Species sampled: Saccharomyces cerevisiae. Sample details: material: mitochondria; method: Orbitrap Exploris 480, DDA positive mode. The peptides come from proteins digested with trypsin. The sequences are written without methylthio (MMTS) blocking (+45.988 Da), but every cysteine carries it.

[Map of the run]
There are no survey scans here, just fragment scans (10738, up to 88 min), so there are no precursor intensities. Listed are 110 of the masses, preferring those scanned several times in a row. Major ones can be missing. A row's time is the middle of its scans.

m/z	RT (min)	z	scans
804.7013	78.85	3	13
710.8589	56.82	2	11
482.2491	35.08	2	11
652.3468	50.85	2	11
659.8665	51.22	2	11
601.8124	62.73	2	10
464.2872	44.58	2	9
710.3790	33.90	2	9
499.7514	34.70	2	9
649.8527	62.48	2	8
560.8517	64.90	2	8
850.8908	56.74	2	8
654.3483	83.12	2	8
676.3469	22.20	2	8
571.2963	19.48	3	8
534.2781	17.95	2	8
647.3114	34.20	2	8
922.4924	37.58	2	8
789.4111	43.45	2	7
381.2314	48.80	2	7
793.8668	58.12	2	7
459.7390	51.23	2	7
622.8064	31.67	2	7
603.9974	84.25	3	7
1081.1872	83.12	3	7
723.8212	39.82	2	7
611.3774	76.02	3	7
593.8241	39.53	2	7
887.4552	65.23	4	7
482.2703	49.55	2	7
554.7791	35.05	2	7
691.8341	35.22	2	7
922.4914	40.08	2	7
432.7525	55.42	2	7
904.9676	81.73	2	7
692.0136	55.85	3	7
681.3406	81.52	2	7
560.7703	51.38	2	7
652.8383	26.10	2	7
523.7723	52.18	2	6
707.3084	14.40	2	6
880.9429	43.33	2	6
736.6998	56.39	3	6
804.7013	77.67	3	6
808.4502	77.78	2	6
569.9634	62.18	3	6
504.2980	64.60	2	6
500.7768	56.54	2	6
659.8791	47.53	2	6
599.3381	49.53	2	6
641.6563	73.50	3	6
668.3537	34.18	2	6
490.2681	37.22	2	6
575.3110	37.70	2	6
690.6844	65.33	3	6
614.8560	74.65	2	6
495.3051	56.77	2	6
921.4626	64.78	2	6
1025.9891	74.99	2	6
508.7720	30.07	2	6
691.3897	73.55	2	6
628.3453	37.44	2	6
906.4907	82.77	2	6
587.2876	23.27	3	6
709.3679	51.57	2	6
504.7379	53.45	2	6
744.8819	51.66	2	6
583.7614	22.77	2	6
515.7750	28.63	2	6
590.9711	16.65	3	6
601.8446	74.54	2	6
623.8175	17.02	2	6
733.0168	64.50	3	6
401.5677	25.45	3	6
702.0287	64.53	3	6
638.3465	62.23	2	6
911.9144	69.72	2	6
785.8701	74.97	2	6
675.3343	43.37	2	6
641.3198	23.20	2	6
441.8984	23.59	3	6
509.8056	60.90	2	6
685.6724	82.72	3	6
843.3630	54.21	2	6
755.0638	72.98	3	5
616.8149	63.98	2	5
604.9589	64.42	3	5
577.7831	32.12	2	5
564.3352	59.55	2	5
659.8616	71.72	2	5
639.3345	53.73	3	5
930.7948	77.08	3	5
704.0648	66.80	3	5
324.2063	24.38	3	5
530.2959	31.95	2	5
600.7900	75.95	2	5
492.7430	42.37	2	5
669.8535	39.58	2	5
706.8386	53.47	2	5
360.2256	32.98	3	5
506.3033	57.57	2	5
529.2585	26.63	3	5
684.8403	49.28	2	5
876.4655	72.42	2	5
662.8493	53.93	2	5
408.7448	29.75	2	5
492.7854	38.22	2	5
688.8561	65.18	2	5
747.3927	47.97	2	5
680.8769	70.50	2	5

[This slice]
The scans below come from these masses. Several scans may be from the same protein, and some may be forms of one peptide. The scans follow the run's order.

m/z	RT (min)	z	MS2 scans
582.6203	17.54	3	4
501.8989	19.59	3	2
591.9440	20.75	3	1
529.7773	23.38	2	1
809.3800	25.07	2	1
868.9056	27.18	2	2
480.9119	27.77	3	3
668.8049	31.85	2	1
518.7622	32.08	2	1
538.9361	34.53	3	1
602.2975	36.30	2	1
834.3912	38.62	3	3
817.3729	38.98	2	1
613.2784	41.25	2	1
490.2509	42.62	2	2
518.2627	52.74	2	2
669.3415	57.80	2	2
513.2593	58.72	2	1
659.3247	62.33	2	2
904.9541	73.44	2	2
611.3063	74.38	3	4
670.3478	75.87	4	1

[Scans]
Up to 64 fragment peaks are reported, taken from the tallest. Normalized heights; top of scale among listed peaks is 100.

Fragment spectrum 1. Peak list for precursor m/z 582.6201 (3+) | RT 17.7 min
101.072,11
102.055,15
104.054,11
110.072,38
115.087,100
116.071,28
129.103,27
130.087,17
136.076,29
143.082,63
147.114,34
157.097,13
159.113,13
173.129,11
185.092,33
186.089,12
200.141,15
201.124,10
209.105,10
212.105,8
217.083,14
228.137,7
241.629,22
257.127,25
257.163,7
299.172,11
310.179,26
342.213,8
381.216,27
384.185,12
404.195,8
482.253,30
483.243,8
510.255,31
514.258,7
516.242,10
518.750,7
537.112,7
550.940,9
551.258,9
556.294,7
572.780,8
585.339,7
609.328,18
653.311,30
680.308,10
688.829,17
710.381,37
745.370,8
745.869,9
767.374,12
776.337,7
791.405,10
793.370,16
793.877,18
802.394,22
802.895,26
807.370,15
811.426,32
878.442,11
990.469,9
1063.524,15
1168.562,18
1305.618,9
Candidate peptides:
- AANLAHDNQTTVEAYK (high, 99%)
Source protein: Eisosome protein 1 (EIS1, Q05050)
What each peak is: 101.072 -> imm Q, 102.055 -> imm E, 110.072 -> imm H, 115.087 -> a2, 129.103 -> y1-H2O, 130.087 -> y1-NH3, 136.076 -> imm Y, 143.082 -> b2, 147.114 -> y1, 173.129 -> internal TV-CO, 186.089 -> internal AN, 200.141 -> internal NL-CO, 201.124 -> internal TV, 209.105 -> internal AH, 228.137 -> internal NL, 257.127 -> b3, 299.172 -> internal ANL, 310.179 -> y2, 381.216 -> y3, 404.195 -> b8++, 510.255 -> y4, 518.750 -> b10++, 609.328 -> y5, 653.311 -> y11++, 680.308 -> y12-NH3++, 688.829 -> y12++, 710.381 -> y6, 745.370 -> y13++, 745.869 -> y13++ isotope, 793.877 -> y14-NH3++, 802.394 -> y14++, 802.895 -> y14++ isotope, 807.370 -> b8, 811.426 -> y7, 1168.562 -> y10, 1305.618 -> y11

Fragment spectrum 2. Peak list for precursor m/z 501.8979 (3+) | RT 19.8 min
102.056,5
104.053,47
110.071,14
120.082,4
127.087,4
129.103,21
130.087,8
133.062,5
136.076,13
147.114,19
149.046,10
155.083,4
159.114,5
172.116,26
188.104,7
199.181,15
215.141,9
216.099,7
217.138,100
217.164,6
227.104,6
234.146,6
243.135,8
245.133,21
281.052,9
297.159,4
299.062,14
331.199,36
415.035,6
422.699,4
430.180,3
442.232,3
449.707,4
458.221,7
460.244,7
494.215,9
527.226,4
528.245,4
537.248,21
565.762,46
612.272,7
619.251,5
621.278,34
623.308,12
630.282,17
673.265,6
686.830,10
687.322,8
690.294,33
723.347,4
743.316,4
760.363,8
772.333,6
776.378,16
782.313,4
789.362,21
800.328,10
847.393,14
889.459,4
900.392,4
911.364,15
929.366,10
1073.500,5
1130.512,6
Candidate peptides:
- MLEGPESHYEPSK (high, 99%)
Source protein: DNA ligase 1 (CDC9, P04819)
What each peak is: 102.056 -> imm E, 104.053 -> imm M, 110.071 -> imm H, 127.087 -> internal GP-CO, 129.103 -> y1-H2O, 130.087 -> y1-NH3, 136.076 -> imm Y, 147.114 -> y1, 155.083 -> internal GP, 215.141 -> internal LE-CO, 217.138 -> a2, 227.104 -> internal PE, 234.146 -> y2, 243.135 -> internal LE, 245.133 -> b2, 331.199 -> y3, 442.232 -> y4-H2O, 458.221 -> y12+++, 460.244 -> y4, 527.226 -> internal HYEP, 528.245 -> b5, 537.248 -> y9++, 565.762 -> y10++, 621.278 -> y11-H2O++, 623.308 -> y5, 630.282 -> y11++, 686.830 -> y12++, 760.363 -> y6, 847.393 -> y7, 1073.500 -> y9, 1130.512 -> y10

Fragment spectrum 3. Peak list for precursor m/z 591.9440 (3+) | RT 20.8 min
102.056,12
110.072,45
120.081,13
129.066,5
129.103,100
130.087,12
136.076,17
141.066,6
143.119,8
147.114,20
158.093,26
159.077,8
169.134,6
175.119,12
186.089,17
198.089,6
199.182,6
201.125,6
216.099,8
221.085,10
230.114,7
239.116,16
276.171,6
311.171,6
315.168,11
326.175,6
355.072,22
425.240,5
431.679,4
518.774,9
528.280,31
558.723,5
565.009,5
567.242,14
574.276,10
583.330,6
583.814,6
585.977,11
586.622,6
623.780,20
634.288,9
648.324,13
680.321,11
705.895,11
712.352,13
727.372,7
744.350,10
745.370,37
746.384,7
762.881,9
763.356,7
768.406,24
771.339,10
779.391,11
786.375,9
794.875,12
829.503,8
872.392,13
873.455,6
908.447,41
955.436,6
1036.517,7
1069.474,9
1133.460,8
Candidate peptides:
- NATGALLNM[Oxidation]THSEENR (high, 99%)
Source protein: Vacuolar protein 8 (VAC8, P39968)
What each peak is: 102.056 -> imm E, 110.072 -> imm H, 158.093 -> a2, 175.119 -> y1, 186.089 -> b2, 230.114 -> internal ATG, 528.280 -> b6, 558.723 -> y9-NH3++, 567.242 -> y9++, 623.780 -> y10++, 634.288 -> y5, 648.324 -> y11-CH4SO++, 680.321 -> y11++, 712.352 -> y13-CH4SO++, 744.350 -> y13++, 762.881 -> y14-CH4SO++, 771.339 -> y6, 794.875 -> y14++, 872.392 -> y7, 1069.474 -> y9-CH4SO, 1133.460 -> y9

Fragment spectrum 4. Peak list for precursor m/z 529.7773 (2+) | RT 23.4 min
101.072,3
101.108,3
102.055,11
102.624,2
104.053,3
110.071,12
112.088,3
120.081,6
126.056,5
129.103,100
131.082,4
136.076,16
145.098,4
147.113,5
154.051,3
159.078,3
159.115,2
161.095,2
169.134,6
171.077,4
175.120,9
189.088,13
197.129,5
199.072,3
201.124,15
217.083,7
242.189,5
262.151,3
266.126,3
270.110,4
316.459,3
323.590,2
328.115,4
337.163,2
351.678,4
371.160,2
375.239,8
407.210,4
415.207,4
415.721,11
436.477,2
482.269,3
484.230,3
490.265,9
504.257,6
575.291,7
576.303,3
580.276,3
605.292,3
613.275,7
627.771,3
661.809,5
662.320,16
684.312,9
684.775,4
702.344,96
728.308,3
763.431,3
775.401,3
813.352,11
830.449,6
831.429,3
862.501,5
Candidate peptides:
- DLKPDDISR (high, 99%)
Source protein: Mitochondrial-processing peptidase subunit alpha (MAS2, P11914)
What each peak is: 101.108 -> imm K, 112.088 -> imm R-NH3, 175.120 -> y1, 201.124 -> a2, 262.151 -> y2, 328.115 -> internal PDD, 351.678 -> y6++, 375.239 -> y3, 407.210 -> y7-NH3++, 415.721 -> y7++, 490.265 -> y4, 605.292 -> y5, 684.312 -> b6, 702.344 -> y6, 830.449 -> y7

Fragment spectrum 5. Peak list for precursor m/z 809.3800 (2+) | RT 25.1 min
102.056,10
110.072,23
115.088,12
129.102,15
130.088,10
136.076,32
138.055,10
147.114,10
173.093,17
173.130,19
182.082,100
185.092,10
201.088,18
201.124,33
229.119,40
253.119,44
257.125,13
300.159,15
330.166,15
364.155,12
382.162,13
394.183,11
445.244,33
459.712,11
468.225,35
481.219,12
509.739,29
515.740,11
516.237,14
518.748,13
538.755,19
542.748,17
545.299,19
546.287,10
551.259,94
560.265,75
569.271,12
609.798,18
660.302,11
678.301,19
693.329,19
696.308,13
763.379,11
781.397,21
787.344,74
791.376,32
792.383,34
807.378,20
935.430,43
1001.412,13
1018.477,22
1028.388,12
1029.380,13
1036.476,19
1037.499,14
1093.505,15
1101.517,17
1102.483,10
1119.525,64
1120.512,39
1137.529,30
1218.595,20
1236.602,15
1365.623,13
Against scan 1, the neutral mass is about 128.09 Da lighter. Shared peaks include that scan's b3, b8 and b10++. Moved by the same mass: that scan's y2 to 182.082 (y1 here), y3 to 253.119 (y2 here), y4 to 382.162 (y3 here).
Candidate peptides:
- AANLAHDNQTTVEAY (high, 99%)
Source protein: Eisosome protein 1 (EIS1, Q05050)
What each peak is: 102.056 -> imm E, 110.072 -> imm H, 115.088 -> a2, 136.076 -> imm Y, 173.093 -> internal EA-CO, 173.130 -> internal TV-CO, 182.082 -> y1, 201.088 -> internal EA, 201.124 -> internal TV, 229.119 -> internal VE, 253.119 -> y2, 257.125 -> b3, 300.159 -> internal VEA, 330.166 -> internal TVE, 364.155 -> y3-H2O, 382.162 -> y3, 459.712 -> b9-NH3++, 468.225 -> b9++, 509.739 -> b10-H2O++, 518.748 -> b10++, 560.265 -> b11-H2O++, 569.271 -> b11++, 609.798 -> b12-H2O++, 693.329 -> b7, 807.378 -> b8, 935.430 -> b9, 1018.477 -> b10-H2O, 1036.476 -> b10, 1119.525 -> b11-H2O, 1120.512 -> b11-NH3, 1137.529 -> b11, 1218.595 -> b12-H2O, 1236.602 -> b12

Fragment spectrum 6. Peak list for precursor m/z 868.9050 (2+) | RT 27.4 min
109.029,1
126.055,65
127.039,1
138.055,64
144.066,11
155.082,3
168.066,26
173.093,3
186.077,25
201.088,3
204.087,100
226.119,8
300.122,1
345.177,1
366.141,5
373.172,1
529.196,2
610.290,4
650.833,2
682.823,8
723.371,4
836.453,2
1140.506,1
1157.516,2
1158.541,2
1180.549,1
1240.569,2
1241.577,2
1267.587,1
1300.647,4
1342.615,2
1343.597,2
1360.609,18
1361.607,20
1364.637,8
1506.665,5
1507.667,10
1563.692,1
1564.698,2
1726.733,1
Candidate peptides:
- ATAEPSDNDILSQM[Oxidation]TK (fairly high, 90%)
Source protein: Apurinic-apyrimidinic endonuclease 1 (APN1, P22936)
What each peak is: 155.082 -> b2-H2O, 173.093 -> b2, 226.119 -> b3-H2O, 345.177 -> a4, 373.172 -> b4, 610.290 -> y5, 682.823 -> y12++, 723.371 -> y6, 836.453 -> y7, 1180.549 -> y10, 1267.587 -> y11, 1300.647 -> y12-CH4SO, 1342.615 -> b13, 1364.637 -> y12

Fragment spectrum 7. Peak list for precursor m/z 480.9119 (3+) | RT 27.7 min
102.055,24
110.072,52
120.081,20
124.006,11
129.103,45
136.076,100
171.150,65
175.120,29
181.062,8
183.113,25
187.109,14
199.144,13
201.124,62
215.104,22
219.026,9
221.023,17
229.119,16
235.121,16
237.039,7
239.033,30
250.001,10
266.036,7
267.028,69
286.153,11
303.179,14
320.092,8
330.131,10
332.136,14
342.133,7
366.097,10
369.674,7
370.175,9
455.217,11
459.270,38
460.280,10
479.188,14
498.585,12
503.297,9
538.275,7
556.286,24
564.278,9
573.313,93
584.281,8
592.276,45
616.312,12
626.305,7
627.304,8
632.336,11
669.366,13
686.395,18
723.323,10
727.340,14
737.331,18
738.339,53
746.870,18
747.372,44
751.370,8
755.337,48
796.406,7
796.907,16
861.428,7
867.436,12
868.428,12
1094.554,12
Candidate peptides:
- HPDELYINGVQR (high, 99%)
Source protein: Protein AFG1 (AFG1, P32317)
What each peak is: 102.055 -> imm E, 110.072 -> imm H, 136.076 -> imm Y, 175.120 -> y1, 235.121 -> b2, 286.153 -> y2-NH3, 303.179 -> y2, 332.136 -> b3-H2O, 342.133 -> internal PDE, 455.217 -> internal PDEL, 459.270 -> y4, 479.188 -> b4, 556.286 -> y5-NH3, 564.278 -> a5, 573.313 -> y5, 592.276 -> b5, 669.366 -> y6-NH3, 686.395 -> y6, 727.340 -> a6, 737.331 -> b6-H2O, 755.337 -> b6, 868.428 -> b7

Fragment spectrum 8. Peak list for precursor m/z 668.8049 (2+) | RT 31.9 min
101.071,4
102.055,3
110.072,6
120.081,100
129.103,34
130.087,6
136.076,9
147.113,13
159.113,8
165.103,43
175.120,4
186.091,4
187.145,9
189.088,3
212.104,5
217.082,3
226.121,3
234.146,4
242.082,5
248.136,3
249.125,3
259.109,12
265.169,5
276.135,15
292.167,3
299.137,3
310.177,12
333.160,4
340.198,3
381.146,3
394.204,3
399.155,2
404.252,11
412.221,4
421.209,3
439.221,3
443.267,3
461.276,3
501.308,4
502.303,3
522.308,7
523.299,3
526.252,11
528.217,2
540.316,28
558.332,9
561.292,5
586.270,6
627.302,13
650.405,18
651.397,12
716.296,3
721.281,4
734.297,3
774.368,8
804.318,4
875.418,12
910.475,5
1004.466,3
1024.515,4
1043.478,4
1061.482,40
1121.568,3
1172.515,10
Candidate peptides:
- FQGETFTSEYK (high, 99%)
Source protein: DNA ligase 1 (CDC9, P04819)
What each peak is: 101.071 -> imm Q, 102.055 -> imm E, 120.081 -> imm F, 129.103 -> y1-H2O, 130.087 -> y1-NH3, 136.076 -> imm Y, 147.113 -> y1, 189.088 -> internal TS, 217.082 -> internal SE, 249.125 -> internal TF, 259.109 -> b2-NH3, 276.135 -> b2, 292.167 -> y2-H2O, 310.177 -> y2, 333.160 -> b3, 421.209 -> y3-H2O, 439.221 -> y3, 526.252 -> y4, 586.270 -> y10-H2O++, 627.302 -> y5, 774.368 -> y6, 875.418 -> y7, 1004.466 -> y8, 1043.478 -> y9-H2O, 1061.482 -> y9, 1172.515 -> y10-NH3

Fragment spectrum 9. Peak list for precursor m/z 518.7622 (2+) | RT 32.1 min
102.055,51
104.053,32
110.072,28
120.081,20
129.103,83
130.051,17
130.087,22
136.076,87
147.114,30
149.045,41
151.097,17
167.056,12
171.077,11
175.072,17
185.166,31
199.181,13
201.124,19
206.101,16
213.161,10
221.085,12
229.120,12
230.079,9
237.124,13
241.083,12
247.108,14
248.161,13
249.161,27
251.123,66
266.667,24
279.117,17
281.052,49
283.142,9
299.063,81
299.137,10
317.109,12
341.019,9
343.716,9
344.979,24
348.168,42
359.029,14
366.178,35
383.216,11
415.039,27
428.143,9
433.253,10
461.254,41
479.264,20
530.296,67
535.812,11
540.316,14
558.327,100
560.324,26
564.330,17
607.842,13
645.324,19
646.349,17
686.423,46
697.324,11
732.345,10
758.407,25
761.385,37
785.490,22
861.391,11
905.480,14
Candidate peptides:
- MFIDPNATK (high, 99%)
Source protein: Eisosome protein 1 (EIS1, Q05050)
What each peak is: 104.053 -> imm M, 120.081 -> imm F, 129.103 -> y1-H2O, 130.087 -> y1-NH3, 147.114 -> y1, 248.161 -> y2, 251.123 -> a2, 279.117 -> b2, 530.296 -> y5, 645.324 -> y6, 758.407 -> y7, 905.480 -> y8

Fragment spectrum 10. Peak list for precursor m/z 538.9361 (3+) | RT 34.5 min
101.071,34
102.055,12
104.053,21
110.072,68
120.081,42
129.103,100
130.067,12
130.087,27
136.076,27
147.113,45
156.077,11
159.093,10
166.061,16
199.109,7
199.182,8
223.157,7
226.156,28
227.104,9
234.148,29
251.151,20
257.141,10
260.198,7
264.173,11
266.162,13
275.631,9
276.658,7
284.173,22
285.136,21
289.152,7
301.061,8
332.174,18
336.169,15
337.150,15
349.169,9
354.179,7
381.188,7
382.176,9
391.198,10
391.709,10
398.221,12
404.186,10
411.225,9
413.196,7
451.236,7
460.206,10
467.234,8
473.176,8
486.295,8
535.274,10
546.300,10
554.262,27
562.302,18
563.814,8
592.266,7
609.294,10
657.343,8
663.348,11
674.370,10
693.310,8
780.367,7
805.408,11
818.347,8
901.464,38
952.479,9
Candidate peptides:
- IHFHQFMQYVHK (high, 99%)
Source protein: Protein AFG1 (AFG1, P32317)
What each peak is: 101.071 -> imm Q, 104.053 -> imm M, 110.072 -> imm H, 120.081 -> imm F, 129.103 -> y1-H2O, 130.087 -> y1-NH3, 136.076 -> imm Y, 147.113 -> y1, 223.157 -> a2, 251.151 -> b2, 266.162 -> y2-H2O, 284.173 -> y2, 332.174 -> b5++, 391.198 -> internal QYV, 398.221 -> b3, 413.196 -> internal FHQ, 535.274 -> b4, 546.300 -> y4, 609.294 -> y9++, 657.343 -> y5-NH3, 663.348 -> b5, 674.370 -> y5, 805.408 -> y6, 952.479 -> y7

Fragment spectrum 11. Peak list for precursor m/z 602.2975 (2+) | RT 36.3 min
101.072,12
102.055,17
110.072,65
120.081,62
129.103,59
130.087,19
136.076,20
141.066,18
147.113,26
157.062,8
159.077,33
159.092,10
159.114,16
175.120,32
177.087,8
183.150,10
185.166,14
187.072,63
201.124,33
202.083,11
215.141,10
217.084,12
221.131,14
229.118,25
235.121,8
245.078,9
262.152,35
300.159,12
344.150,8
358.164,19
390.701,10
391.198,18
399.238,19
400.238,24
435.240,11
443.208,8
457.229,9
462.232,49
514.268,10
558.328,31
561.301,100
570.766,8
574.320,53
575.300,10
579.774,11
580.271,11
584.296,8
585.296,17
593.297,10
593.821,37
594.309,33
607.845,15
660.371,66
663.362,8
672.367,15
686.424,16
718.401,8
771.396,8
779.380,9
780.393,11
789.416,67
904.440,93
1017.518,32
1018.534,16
Candidate peptides:
- GELDEVVAESR (high, 99%)
Source protein: Family of serine hydrolases 3 (FSH3, Q99369)
What each peak is: 102.055 -> imm E, 159.077 -> a2, 175.120 -> y1, 187.072 -> b2, 201.124 -> internal LD-CO, 217.084 -> internal ES, 229.118 -> internal LD, 245.078 -> internal DE, 262.152 -> y2, 300.159 -> b3, 358.164 -> internal ELD, 391.198 -> y3, 457.229 -> internal LDEV, 462.232 -> y4, 561.301 -> y5, 593.297 -> precursor-H2O++, 660.371 -> y6, 771.396 -> y7-H2O, 789.416 -> y7, 904.440 -> y8, 1017.518 -> y9

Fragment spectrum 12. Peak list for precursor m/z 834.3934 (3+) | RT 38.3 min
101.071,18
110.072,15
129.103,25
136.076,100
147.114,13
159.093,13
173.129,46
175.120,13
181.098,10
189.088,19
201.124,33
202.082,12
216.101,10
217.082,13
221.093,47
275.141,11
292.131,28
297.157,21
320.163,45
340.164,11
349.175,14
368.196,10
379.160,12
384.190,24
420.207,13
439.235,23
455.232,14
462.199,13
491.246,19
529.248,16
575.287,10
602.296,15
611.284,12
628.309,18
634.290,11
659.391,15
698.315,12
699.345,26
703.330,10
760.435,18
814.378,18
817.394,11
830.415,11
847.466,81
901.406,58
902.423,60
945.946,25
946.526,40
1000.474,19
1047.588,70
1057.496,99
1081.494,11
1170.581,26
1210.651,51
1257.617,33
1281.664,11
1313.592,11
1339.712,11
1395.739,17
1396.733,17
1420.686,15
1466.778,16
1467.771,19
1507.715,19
Candidate peptides:
- YGVYQSPAQSYSIGVSDAHAASDK (high, 99%)
Source protein: Eisosome protein 1 (EIS1, Q05050)
What each peak is: 101.071 -> imm Q, 110.072 -> imm H, 129.103 -> y1-H2O, 136.076 -> imm Y, 147.114 -> y1, 173.129 -> internal SI-CO, 201.124 -> internal SI, 216.101 -> internal QS, 221.093 -> b2, 292.131 -> internal YQ, 297.157 -> internal PAQ, 320.163 -> b3, 349.175 -> y3, 384.190 -> internal QSPA, 420.207 -> y4, 491.246 -> y5, 529.248 -> y11++, 611.284 -> b5, 628.309 -> y6, 634.290 -> internal PAQSYS, 698.315 -> b6, 699.345 -> y7, 814.378 -> y8, 901.406 -> y9, 902.423 -> y18++, 945.946 -> y19++, 1000.474 -> y10, 1057.496 -> y11, 1081.494 -> b10, 1170.581 -> y12, 1257.617 -> y13, 1313.592 -> b12-H2O, 1420.686 -> y14, 1507.715 -> y15

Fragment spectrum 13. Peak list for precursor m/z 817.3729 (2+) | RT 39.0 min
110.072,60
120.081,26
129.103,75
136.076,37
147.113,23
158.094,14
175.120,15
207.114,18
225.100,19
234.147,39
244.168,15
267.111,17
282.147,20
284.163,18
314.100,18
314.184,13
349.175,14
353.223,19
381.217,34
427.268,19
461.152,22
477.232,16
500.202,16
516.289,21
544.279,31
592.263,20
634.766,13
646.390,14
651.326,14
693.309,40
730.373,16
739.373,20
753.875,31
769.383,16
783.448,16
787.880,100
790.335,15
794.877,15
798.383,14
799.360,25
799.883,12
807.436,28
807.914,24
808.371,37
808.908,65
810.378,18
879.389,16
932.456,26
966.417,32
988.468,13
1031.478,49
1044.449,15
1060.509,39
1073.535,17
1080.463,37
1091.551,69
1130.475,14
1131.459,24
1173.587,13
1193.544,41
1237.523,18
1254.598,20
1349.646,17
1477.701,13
Candidate peptides:
- DSEEIQCHAVSTLR (fairly high, 90%)
Source protein: Vacuolar protein 8 (VAC8, P39968)
What each peak is: 110.072 -> imm H, 158.094 -> y1-NH3, 175.120 -> y1, 314.100 -> b3-H2O, 461.152 -> b4, 646.390 -> y6, 783.448 -> y7, 808.371 -> precursor-H2O++, 932.456 -> y8, 1060.509 -> y9, 1173.587 -> y10

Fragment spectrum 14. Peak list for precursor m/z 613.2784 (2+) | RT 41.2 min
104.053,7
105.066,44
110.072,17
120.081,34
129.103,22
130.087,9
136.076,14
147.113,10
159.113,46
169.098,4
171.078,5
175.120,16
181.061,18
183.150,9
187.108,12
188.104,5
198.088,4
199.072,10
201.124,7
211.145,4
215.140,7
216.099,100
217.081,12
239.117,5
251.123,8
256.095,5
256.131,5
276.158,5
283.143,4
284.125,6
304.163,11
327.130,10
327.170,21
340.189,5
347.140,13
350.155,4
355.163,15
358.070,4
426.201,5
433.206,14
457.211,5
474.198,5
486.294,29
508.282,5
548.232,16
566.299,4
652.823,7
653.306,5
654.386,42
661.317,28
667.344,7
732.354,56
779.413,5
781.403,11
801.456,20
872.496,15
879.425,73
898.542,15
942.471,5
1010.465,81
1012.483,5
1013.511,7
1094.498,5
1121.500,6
Candidate peptides:
- SQMFALDEER (high, 99%)
Source protein: Protein AFG1 (AFG1, P32317)
What each peak is: 104.053 -> imm M, 120.081 -> imm F, 175.120 -> y1, 188.104 -> a2, 198.088 -> b2-H2O, 199.072 -> b2-NH3, 216.099 -> b2, 304.163 -> y2, 347.140 -> b3, 350.155 -> internal MFA, 433.206 -> y3, 548.232 -> y4, 661.317 -> y5, 732.354 -> y6, 879.425 -> y7, 1010.465 -> y8, 1121.500 -> y9-NH3

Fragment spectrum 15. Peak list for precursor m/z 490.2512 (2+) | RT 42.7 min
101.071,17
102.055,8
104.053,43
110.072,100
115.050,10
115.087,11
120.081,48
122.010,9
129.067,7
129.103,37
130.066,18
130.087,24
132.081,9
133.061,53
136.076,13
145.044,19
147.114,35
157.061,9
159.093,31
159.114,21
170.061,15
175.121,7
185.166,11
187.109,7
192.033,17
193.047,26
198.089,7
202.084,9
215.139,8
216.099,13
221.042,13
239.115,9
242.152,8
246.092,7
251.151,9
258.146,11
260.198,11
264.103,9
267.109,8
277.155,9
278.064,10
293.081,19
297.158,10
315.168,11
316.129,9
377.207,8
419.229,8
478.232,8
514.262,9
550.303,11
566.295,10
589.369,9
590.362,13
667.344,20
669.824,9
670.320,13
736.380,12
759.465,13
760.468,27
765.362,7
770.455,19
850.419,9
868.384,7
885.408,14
Candidate peptides:
- CAGLVTELK (fairly high, 90%)
Source protein: Small ribosomal subunit protein mS37 (MRP10, O75012)
What each peak is: 102.055 -> imm E, 122.010 -> a1, 129.103 -> y1-H2O, 130.087 -> y1-NH3, 147.114 -> y1, 193.047 -> a2, 221.042 -> b2, 260.198 -> y2, 278.064 -> b3, 759.465 -> y7

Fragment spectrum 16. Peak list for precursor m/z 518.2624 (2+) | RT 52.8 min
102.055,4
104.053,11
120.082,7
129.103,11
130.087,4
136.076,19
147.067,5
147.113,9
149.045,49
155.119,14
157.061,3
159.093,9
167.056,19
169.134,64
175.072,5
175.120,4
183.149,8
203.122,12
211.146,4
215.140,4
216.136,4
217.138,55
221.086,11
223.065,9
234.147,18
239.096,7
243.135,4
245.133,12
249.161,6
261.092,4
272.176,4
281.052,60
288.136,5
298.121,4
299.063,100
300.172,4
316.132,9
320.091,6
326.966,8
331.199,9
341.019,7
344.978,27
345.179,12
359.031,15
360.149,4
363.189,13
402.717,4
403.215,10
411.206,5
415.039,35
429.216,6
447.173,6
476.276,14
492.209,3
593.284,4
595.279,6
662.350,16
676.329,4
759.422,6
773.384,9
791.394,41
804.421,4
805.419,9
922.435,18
Candidate peptides:
- LMEWLESK (high, 99%)
Source protein: Apurinic-apyrimidinic endonuclease 1 (APN1, P22936)
What each peak is: 102.055 -> imm E, 104.053 -> imm M, 129.103 -> y1-H2O, 130.087 -> y1-NH3, 147.113 -> y1, 159.093 -> imm W, 216.136 -> y2-H2O, 217.138 -> a2, 234.147 -> y2, 245.133 -> b2, 345.179 -> y3-H2O, 363.189 -> y3, 411.206 -> internal EWL-H2O, 429.216 -> internal EWL, 447.173 -> internal MEW, 476.276 -> y4, 662.350 -> y5, 773.384 -> y6-H2O, 791.394 -> y6, 922.435 -> y7

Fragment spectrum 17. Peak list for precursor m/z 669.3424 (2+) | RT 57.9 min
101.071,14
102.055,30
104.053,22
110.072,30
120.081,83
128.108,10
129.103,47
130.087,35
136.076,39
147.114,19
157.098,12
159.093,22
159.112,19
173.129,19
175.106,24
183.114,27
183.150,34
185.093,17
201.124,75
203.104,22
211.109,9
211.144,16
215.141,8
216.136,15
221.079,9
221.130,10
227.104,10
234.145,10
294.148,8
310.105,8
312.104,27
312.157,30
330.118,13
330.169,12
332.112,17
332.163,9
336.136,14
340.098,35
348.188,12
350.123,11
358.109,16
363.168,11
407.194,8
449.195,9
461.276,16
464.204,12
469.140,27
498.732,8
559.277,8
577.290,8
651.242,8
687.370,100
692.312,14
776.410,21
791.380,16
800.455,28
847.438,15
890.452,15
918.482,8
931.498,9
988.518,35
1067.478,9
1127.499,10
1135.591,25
Candidate peptides:
- TTFGMLPELNSK (high, 99%)
Source protein: ER-derived vesicles protein ERV29 (ERV29, P53337)
What each peak is: 102.055 -> imm E, 104.053 -> imm M, 120.081 -> imm F, 129.103 -> y1-H2O, 130.087 -> y1-NH3, 147.114 -> y1, 175.106 -> a2, 185.093 -> b2-H2O, 203.104 -> b2, 216.136 -> y2-H2O, 234.145 -> y2, 332.163 -> b3-H2O, 348.188 -> y3, 407.194 -> b4, 461.276 -> y4, 687.370 -> y6, 800.455 -> y7, 931.498 -> y8, 988.518 -> y9, 1135.591 -> y10

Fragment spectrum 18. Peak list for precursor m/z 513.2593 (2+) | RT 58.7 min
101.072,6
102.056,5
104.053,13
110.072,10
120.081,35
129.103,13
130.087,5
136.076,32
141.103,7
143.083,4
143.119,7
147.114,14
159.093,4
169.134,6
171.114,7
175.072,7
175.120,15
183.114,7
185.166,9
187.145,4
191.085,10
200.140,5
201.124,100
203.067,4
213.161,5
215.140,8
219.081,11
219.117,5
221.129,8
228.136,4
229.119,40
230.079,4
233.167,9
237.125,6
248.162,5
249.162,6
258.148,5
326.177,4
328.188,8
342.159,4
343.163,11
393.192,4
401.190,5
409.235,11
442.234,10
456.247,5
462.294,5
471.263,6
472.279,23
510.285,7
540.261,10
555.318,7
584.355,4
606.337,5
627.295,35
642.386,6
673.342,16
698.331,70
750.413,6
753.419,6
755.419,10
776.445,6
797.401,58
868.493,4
Candidate peptides:
- DIVASFMSR (high, 99%)
Source protein: Nuclear migration protein NUM1 (NUM1, Q00402)
What each peak is: 104.053 -> imm M, 120.081 -> imm F, 143.119 -> internal VA-CO, 171.114 -> internal VA, 175.120 -> y1, 185.166 -> internal IV-CO, 191.085 -> internal MS-CO, 201.124 -> a2, 213.161 -> internal IV, 219.081 -> internal MS, 229.119 -> b2, 258.148 -> internal VAS, 328.188 -> b3, 393.192 -> y3, 540.261 -> y4, 627.295 -> y5, 698.331 -> y6, 797.401 -> y7

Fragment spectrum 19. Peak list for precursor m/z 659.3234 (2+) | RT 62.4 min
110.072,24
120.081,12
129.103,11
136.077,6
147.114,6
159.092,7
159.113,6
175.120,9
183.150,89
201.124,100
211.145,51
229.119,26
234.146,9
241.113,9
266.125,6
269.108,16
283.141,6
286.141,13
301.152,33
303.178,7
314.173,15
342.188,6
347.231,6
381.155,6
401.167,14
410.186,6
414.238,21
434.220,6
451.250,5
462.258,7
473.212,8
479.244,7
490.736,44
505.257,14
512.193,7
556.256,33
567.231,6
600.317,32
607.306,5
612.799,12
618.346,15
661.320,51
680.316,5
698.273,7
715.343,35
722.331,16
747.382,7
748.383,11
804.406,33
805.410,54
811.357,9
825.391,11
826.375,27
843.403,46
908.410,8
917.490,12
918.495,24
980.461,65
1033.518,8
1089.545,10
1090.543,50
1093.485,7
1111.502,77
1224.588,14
Candidate peptides:
- DIGDLGEIAMGAR (fairly high, 90%)
Source protein: DNA ligase 1 (CDC9, P04819)
What each peak is: 175.120 -> y1, 201.124 -> a2, 229.119 -> b2, 286.141 -> b3, 303.178 -> y3, 314.173 -> internal EIA, 401.167 -> b4, 434.220 -> y4, 505.257 -> y5, 618.346 -> y6, 747.382 -> y7, 804.406 -> y8, 917.490 -> y9, 1089.545 -> y11

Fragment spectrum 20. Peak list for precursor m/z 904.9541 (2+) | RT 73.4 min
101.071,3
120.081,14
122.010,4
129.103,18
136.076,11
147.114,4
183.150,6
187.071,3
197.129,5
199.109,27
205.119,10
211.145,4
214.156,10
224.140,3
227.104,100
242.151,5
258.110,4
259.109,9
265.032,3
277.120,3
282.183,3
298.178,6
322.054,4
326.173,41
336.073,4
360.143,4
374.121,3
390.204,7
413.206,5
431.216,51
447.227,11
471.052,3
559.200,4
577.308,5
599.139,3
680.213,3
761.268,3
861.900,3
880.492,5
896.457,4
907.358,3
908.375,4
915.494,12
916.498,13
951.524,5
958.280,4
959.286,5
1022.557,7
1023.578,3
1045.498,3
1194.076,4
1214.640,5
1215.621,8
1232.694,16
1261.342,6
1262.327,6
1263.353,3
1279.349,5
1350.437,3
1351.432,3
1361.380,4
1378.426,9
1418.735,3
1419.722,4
Candidate peptides:
- QLCGEPLAAGDYLTLAK (fairly high, 90%)
Source protein: Protein AFG1 (AFG1, P32317)
What each peak is: 101.071 -> a1, 129.103 -> y1-H2O, 136.076 -> imm Y, 147.114 -> y1, 214.156 -> a2, 224.140 -> b2-H2O, 242.151 -> b2, 374.121 -> b3-NH3, 559.200 -> b5-H2O, 951.524 -> y9, 1022.557 -> y10, 1232.694 -> y12

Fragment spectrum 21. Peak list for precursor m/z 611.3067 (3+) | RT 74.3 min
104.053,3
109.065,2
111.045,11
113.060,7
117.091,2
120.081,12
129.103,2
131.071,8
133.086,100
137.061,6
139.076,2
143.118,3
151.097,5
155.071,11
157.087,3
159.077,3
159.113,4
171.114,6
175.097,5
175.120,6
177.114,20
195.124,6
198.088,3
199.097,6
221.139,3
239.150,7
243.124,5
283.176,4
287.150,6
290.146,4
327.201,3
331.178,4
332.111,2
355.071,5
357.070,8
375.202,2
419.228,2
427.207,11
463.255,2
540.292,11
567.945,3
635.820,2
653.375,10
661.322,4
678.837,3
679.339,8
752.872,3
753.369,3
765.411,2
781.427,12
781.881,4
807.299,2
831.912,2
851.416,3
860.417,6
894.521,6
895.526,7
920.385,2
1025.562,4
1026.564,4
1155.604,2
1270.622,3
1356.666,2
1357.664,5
Candidate peptides:
- IGTGFSDEMLQLLHDR (high, 99%)
Source protein: DNA ligase 1 (CDC9, P04819)
What each peak is: 104.053 -> imm M, 120.081 -> imm F, 143.118 -> a2, 171.114 -> b2, 175.120 -> y1, 290.146 -> y2, 332.111 -> internal SDE, 427.207 -> y3, 540.292 -> y4, 653.375 -> y5, 678.837 -> y11++, 894.521 -> y7, 895.526 -> y7 isotope, 920.385 -> b9-H2O, 1025.562 -> y8, 1026.564 -> y8 isotope, 1356.666 -> y11

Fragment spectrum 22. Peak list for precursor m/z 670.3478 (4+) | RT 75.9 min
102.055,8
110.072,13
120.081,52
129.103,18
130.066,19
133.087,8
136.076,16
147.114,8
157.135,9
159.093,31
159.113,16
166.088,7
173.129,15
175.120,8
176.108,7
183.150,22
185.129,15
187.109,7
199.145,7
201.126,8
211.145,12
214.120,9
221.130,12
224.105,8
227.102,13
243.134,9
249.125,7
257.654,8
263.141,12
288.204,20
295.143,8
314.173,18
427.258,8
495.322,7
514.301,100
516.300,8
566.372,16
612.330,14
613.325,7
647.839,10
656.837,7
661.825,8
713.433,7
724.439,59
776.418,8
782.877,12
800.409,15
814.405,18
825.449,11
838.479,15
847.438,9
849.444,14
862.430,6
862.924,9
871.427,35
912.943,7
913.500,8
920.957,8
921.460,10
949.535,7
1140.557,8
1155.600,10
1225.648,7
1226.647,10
Candidate peptides:
- FTSLLHIHEFSWENVNPIPELR (high, 99%)
Source protein: Carboxylic acid transporter protein homolog (JEN1, P36035)
What each peak is: 102.055 -> imm E, 110.072 -> imm H, 120.081 -> imm F, 159.093 -> imm W, 173.129 -> internal SL-CO, 175.120 -> y1, 183.150 -> internal PI-CO, 201.126 -> internal SL, 211.145 -> internal PI, 214.120 -> internal NV, 221.130 -> a2, 227.102 -> internal PE, 243.134 -> internal EL, 249.125 -> b2, 257.654 -> y4++, 288.204 -> y2, 514.301 -> y4, 613.325 -> b10++, 647.839 -> b11-H2O++, 656.837 -> b11++, 724.439 -> y6, 814.405 -> b13++, 838.479 -> y7, 862.430 -> b14-H2O++, 862.924 -> b14-NH3++, 871.427 -> b14++, 920.957 -> b15++, 921.460 -> b15++ isotope, 949.535 -> b8, 1225.648 -> b10, 1226.647 -> b10 isotope

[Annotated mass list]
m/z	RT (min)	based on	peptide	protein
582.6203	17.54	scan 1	AANLAHDNQTTVEAYK	EIS1
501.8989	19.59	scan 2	MLEGPESHYEPSK	CDC9
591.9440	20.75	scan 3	NATGALLNM[Oxidation]THSEENR	VAC8
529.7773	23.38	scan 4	DLKPDDISR	MAS2
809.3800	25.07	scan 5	AANLAHDNQTTVEAY	EIS1
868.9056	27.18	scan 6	ATAEPSDNDILSQM[Oxidation]TK	APN1
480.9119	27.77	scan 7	HPDELYINGVQR	AFG1
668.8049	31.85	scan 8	FQGETFTSEYK	CDC9
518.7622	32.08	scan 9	MFIDPNATK	EIS1
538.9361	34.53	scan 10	IHFHQFMQYVHK	AFG1
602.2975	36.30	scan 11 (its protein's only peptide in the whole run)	GELDEVVAESR	FSH3 (rests on one peptide)
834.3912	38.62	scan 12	YGVYQSPAQSYSIGVSDAHAASDK	EIS1
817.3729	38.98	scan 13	DSEEIQCHAVSTLR	VAC8
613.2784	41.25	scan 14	SQMFALDEER	AFG1
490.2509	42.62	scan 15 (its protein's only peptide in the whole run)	CAGLVTELK	MRP10 (rests on one peptide)
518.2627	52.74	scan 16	LMEWLESK	APN1
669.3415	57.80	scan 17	TTFGMLPELNSK	ERV29
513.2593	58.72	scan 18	DIVASFMSR	NUM1
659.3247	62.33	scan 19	DIGDLGEIAMGAR	CDC9
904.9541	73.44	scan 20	QLCGEPLAAGDYLTLAK	AFG1
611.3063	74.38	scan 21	IGTGFSDEMLQLLHDR	CDC9
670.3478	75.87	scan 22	FTSLLHIHEFSWENVNPIPELR	JEN1

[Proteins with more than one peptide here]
- Scans 1, 5, 9 and 12: 4 peptides of Eisosome protein 1 (EIS1, Q05050). These scans cover residues 67-106 and 108-116 of its 843 residues.
- Scans 2, 8, 19 and 21: 4 peptides of DNA ligase 1 (CDC9, P04819). These scans cover residues 235-247, 409-419, 577-589 and 648-663 of its 755 residues.
- Scans 3 and 13: 2 peptides of Vacuolar protein 8 (VAC8, P39968). These scans cover residues 186-201 and 346-359 of its 578 residues.
- Scans 6 and 16: 2 peptides of Apurinic-apyrimidinic endonuclease 1 (APN1, P22936). These scans cover residues 289-296 and 345-360 of its 367 residues.
- Scans 7, 10, 14 and 20: 4 peptides of Protein AFG1 (AFG1, P32317). These scans cover residues 152-163, 241-252, 366-382 and 476-485 of its 509 residues.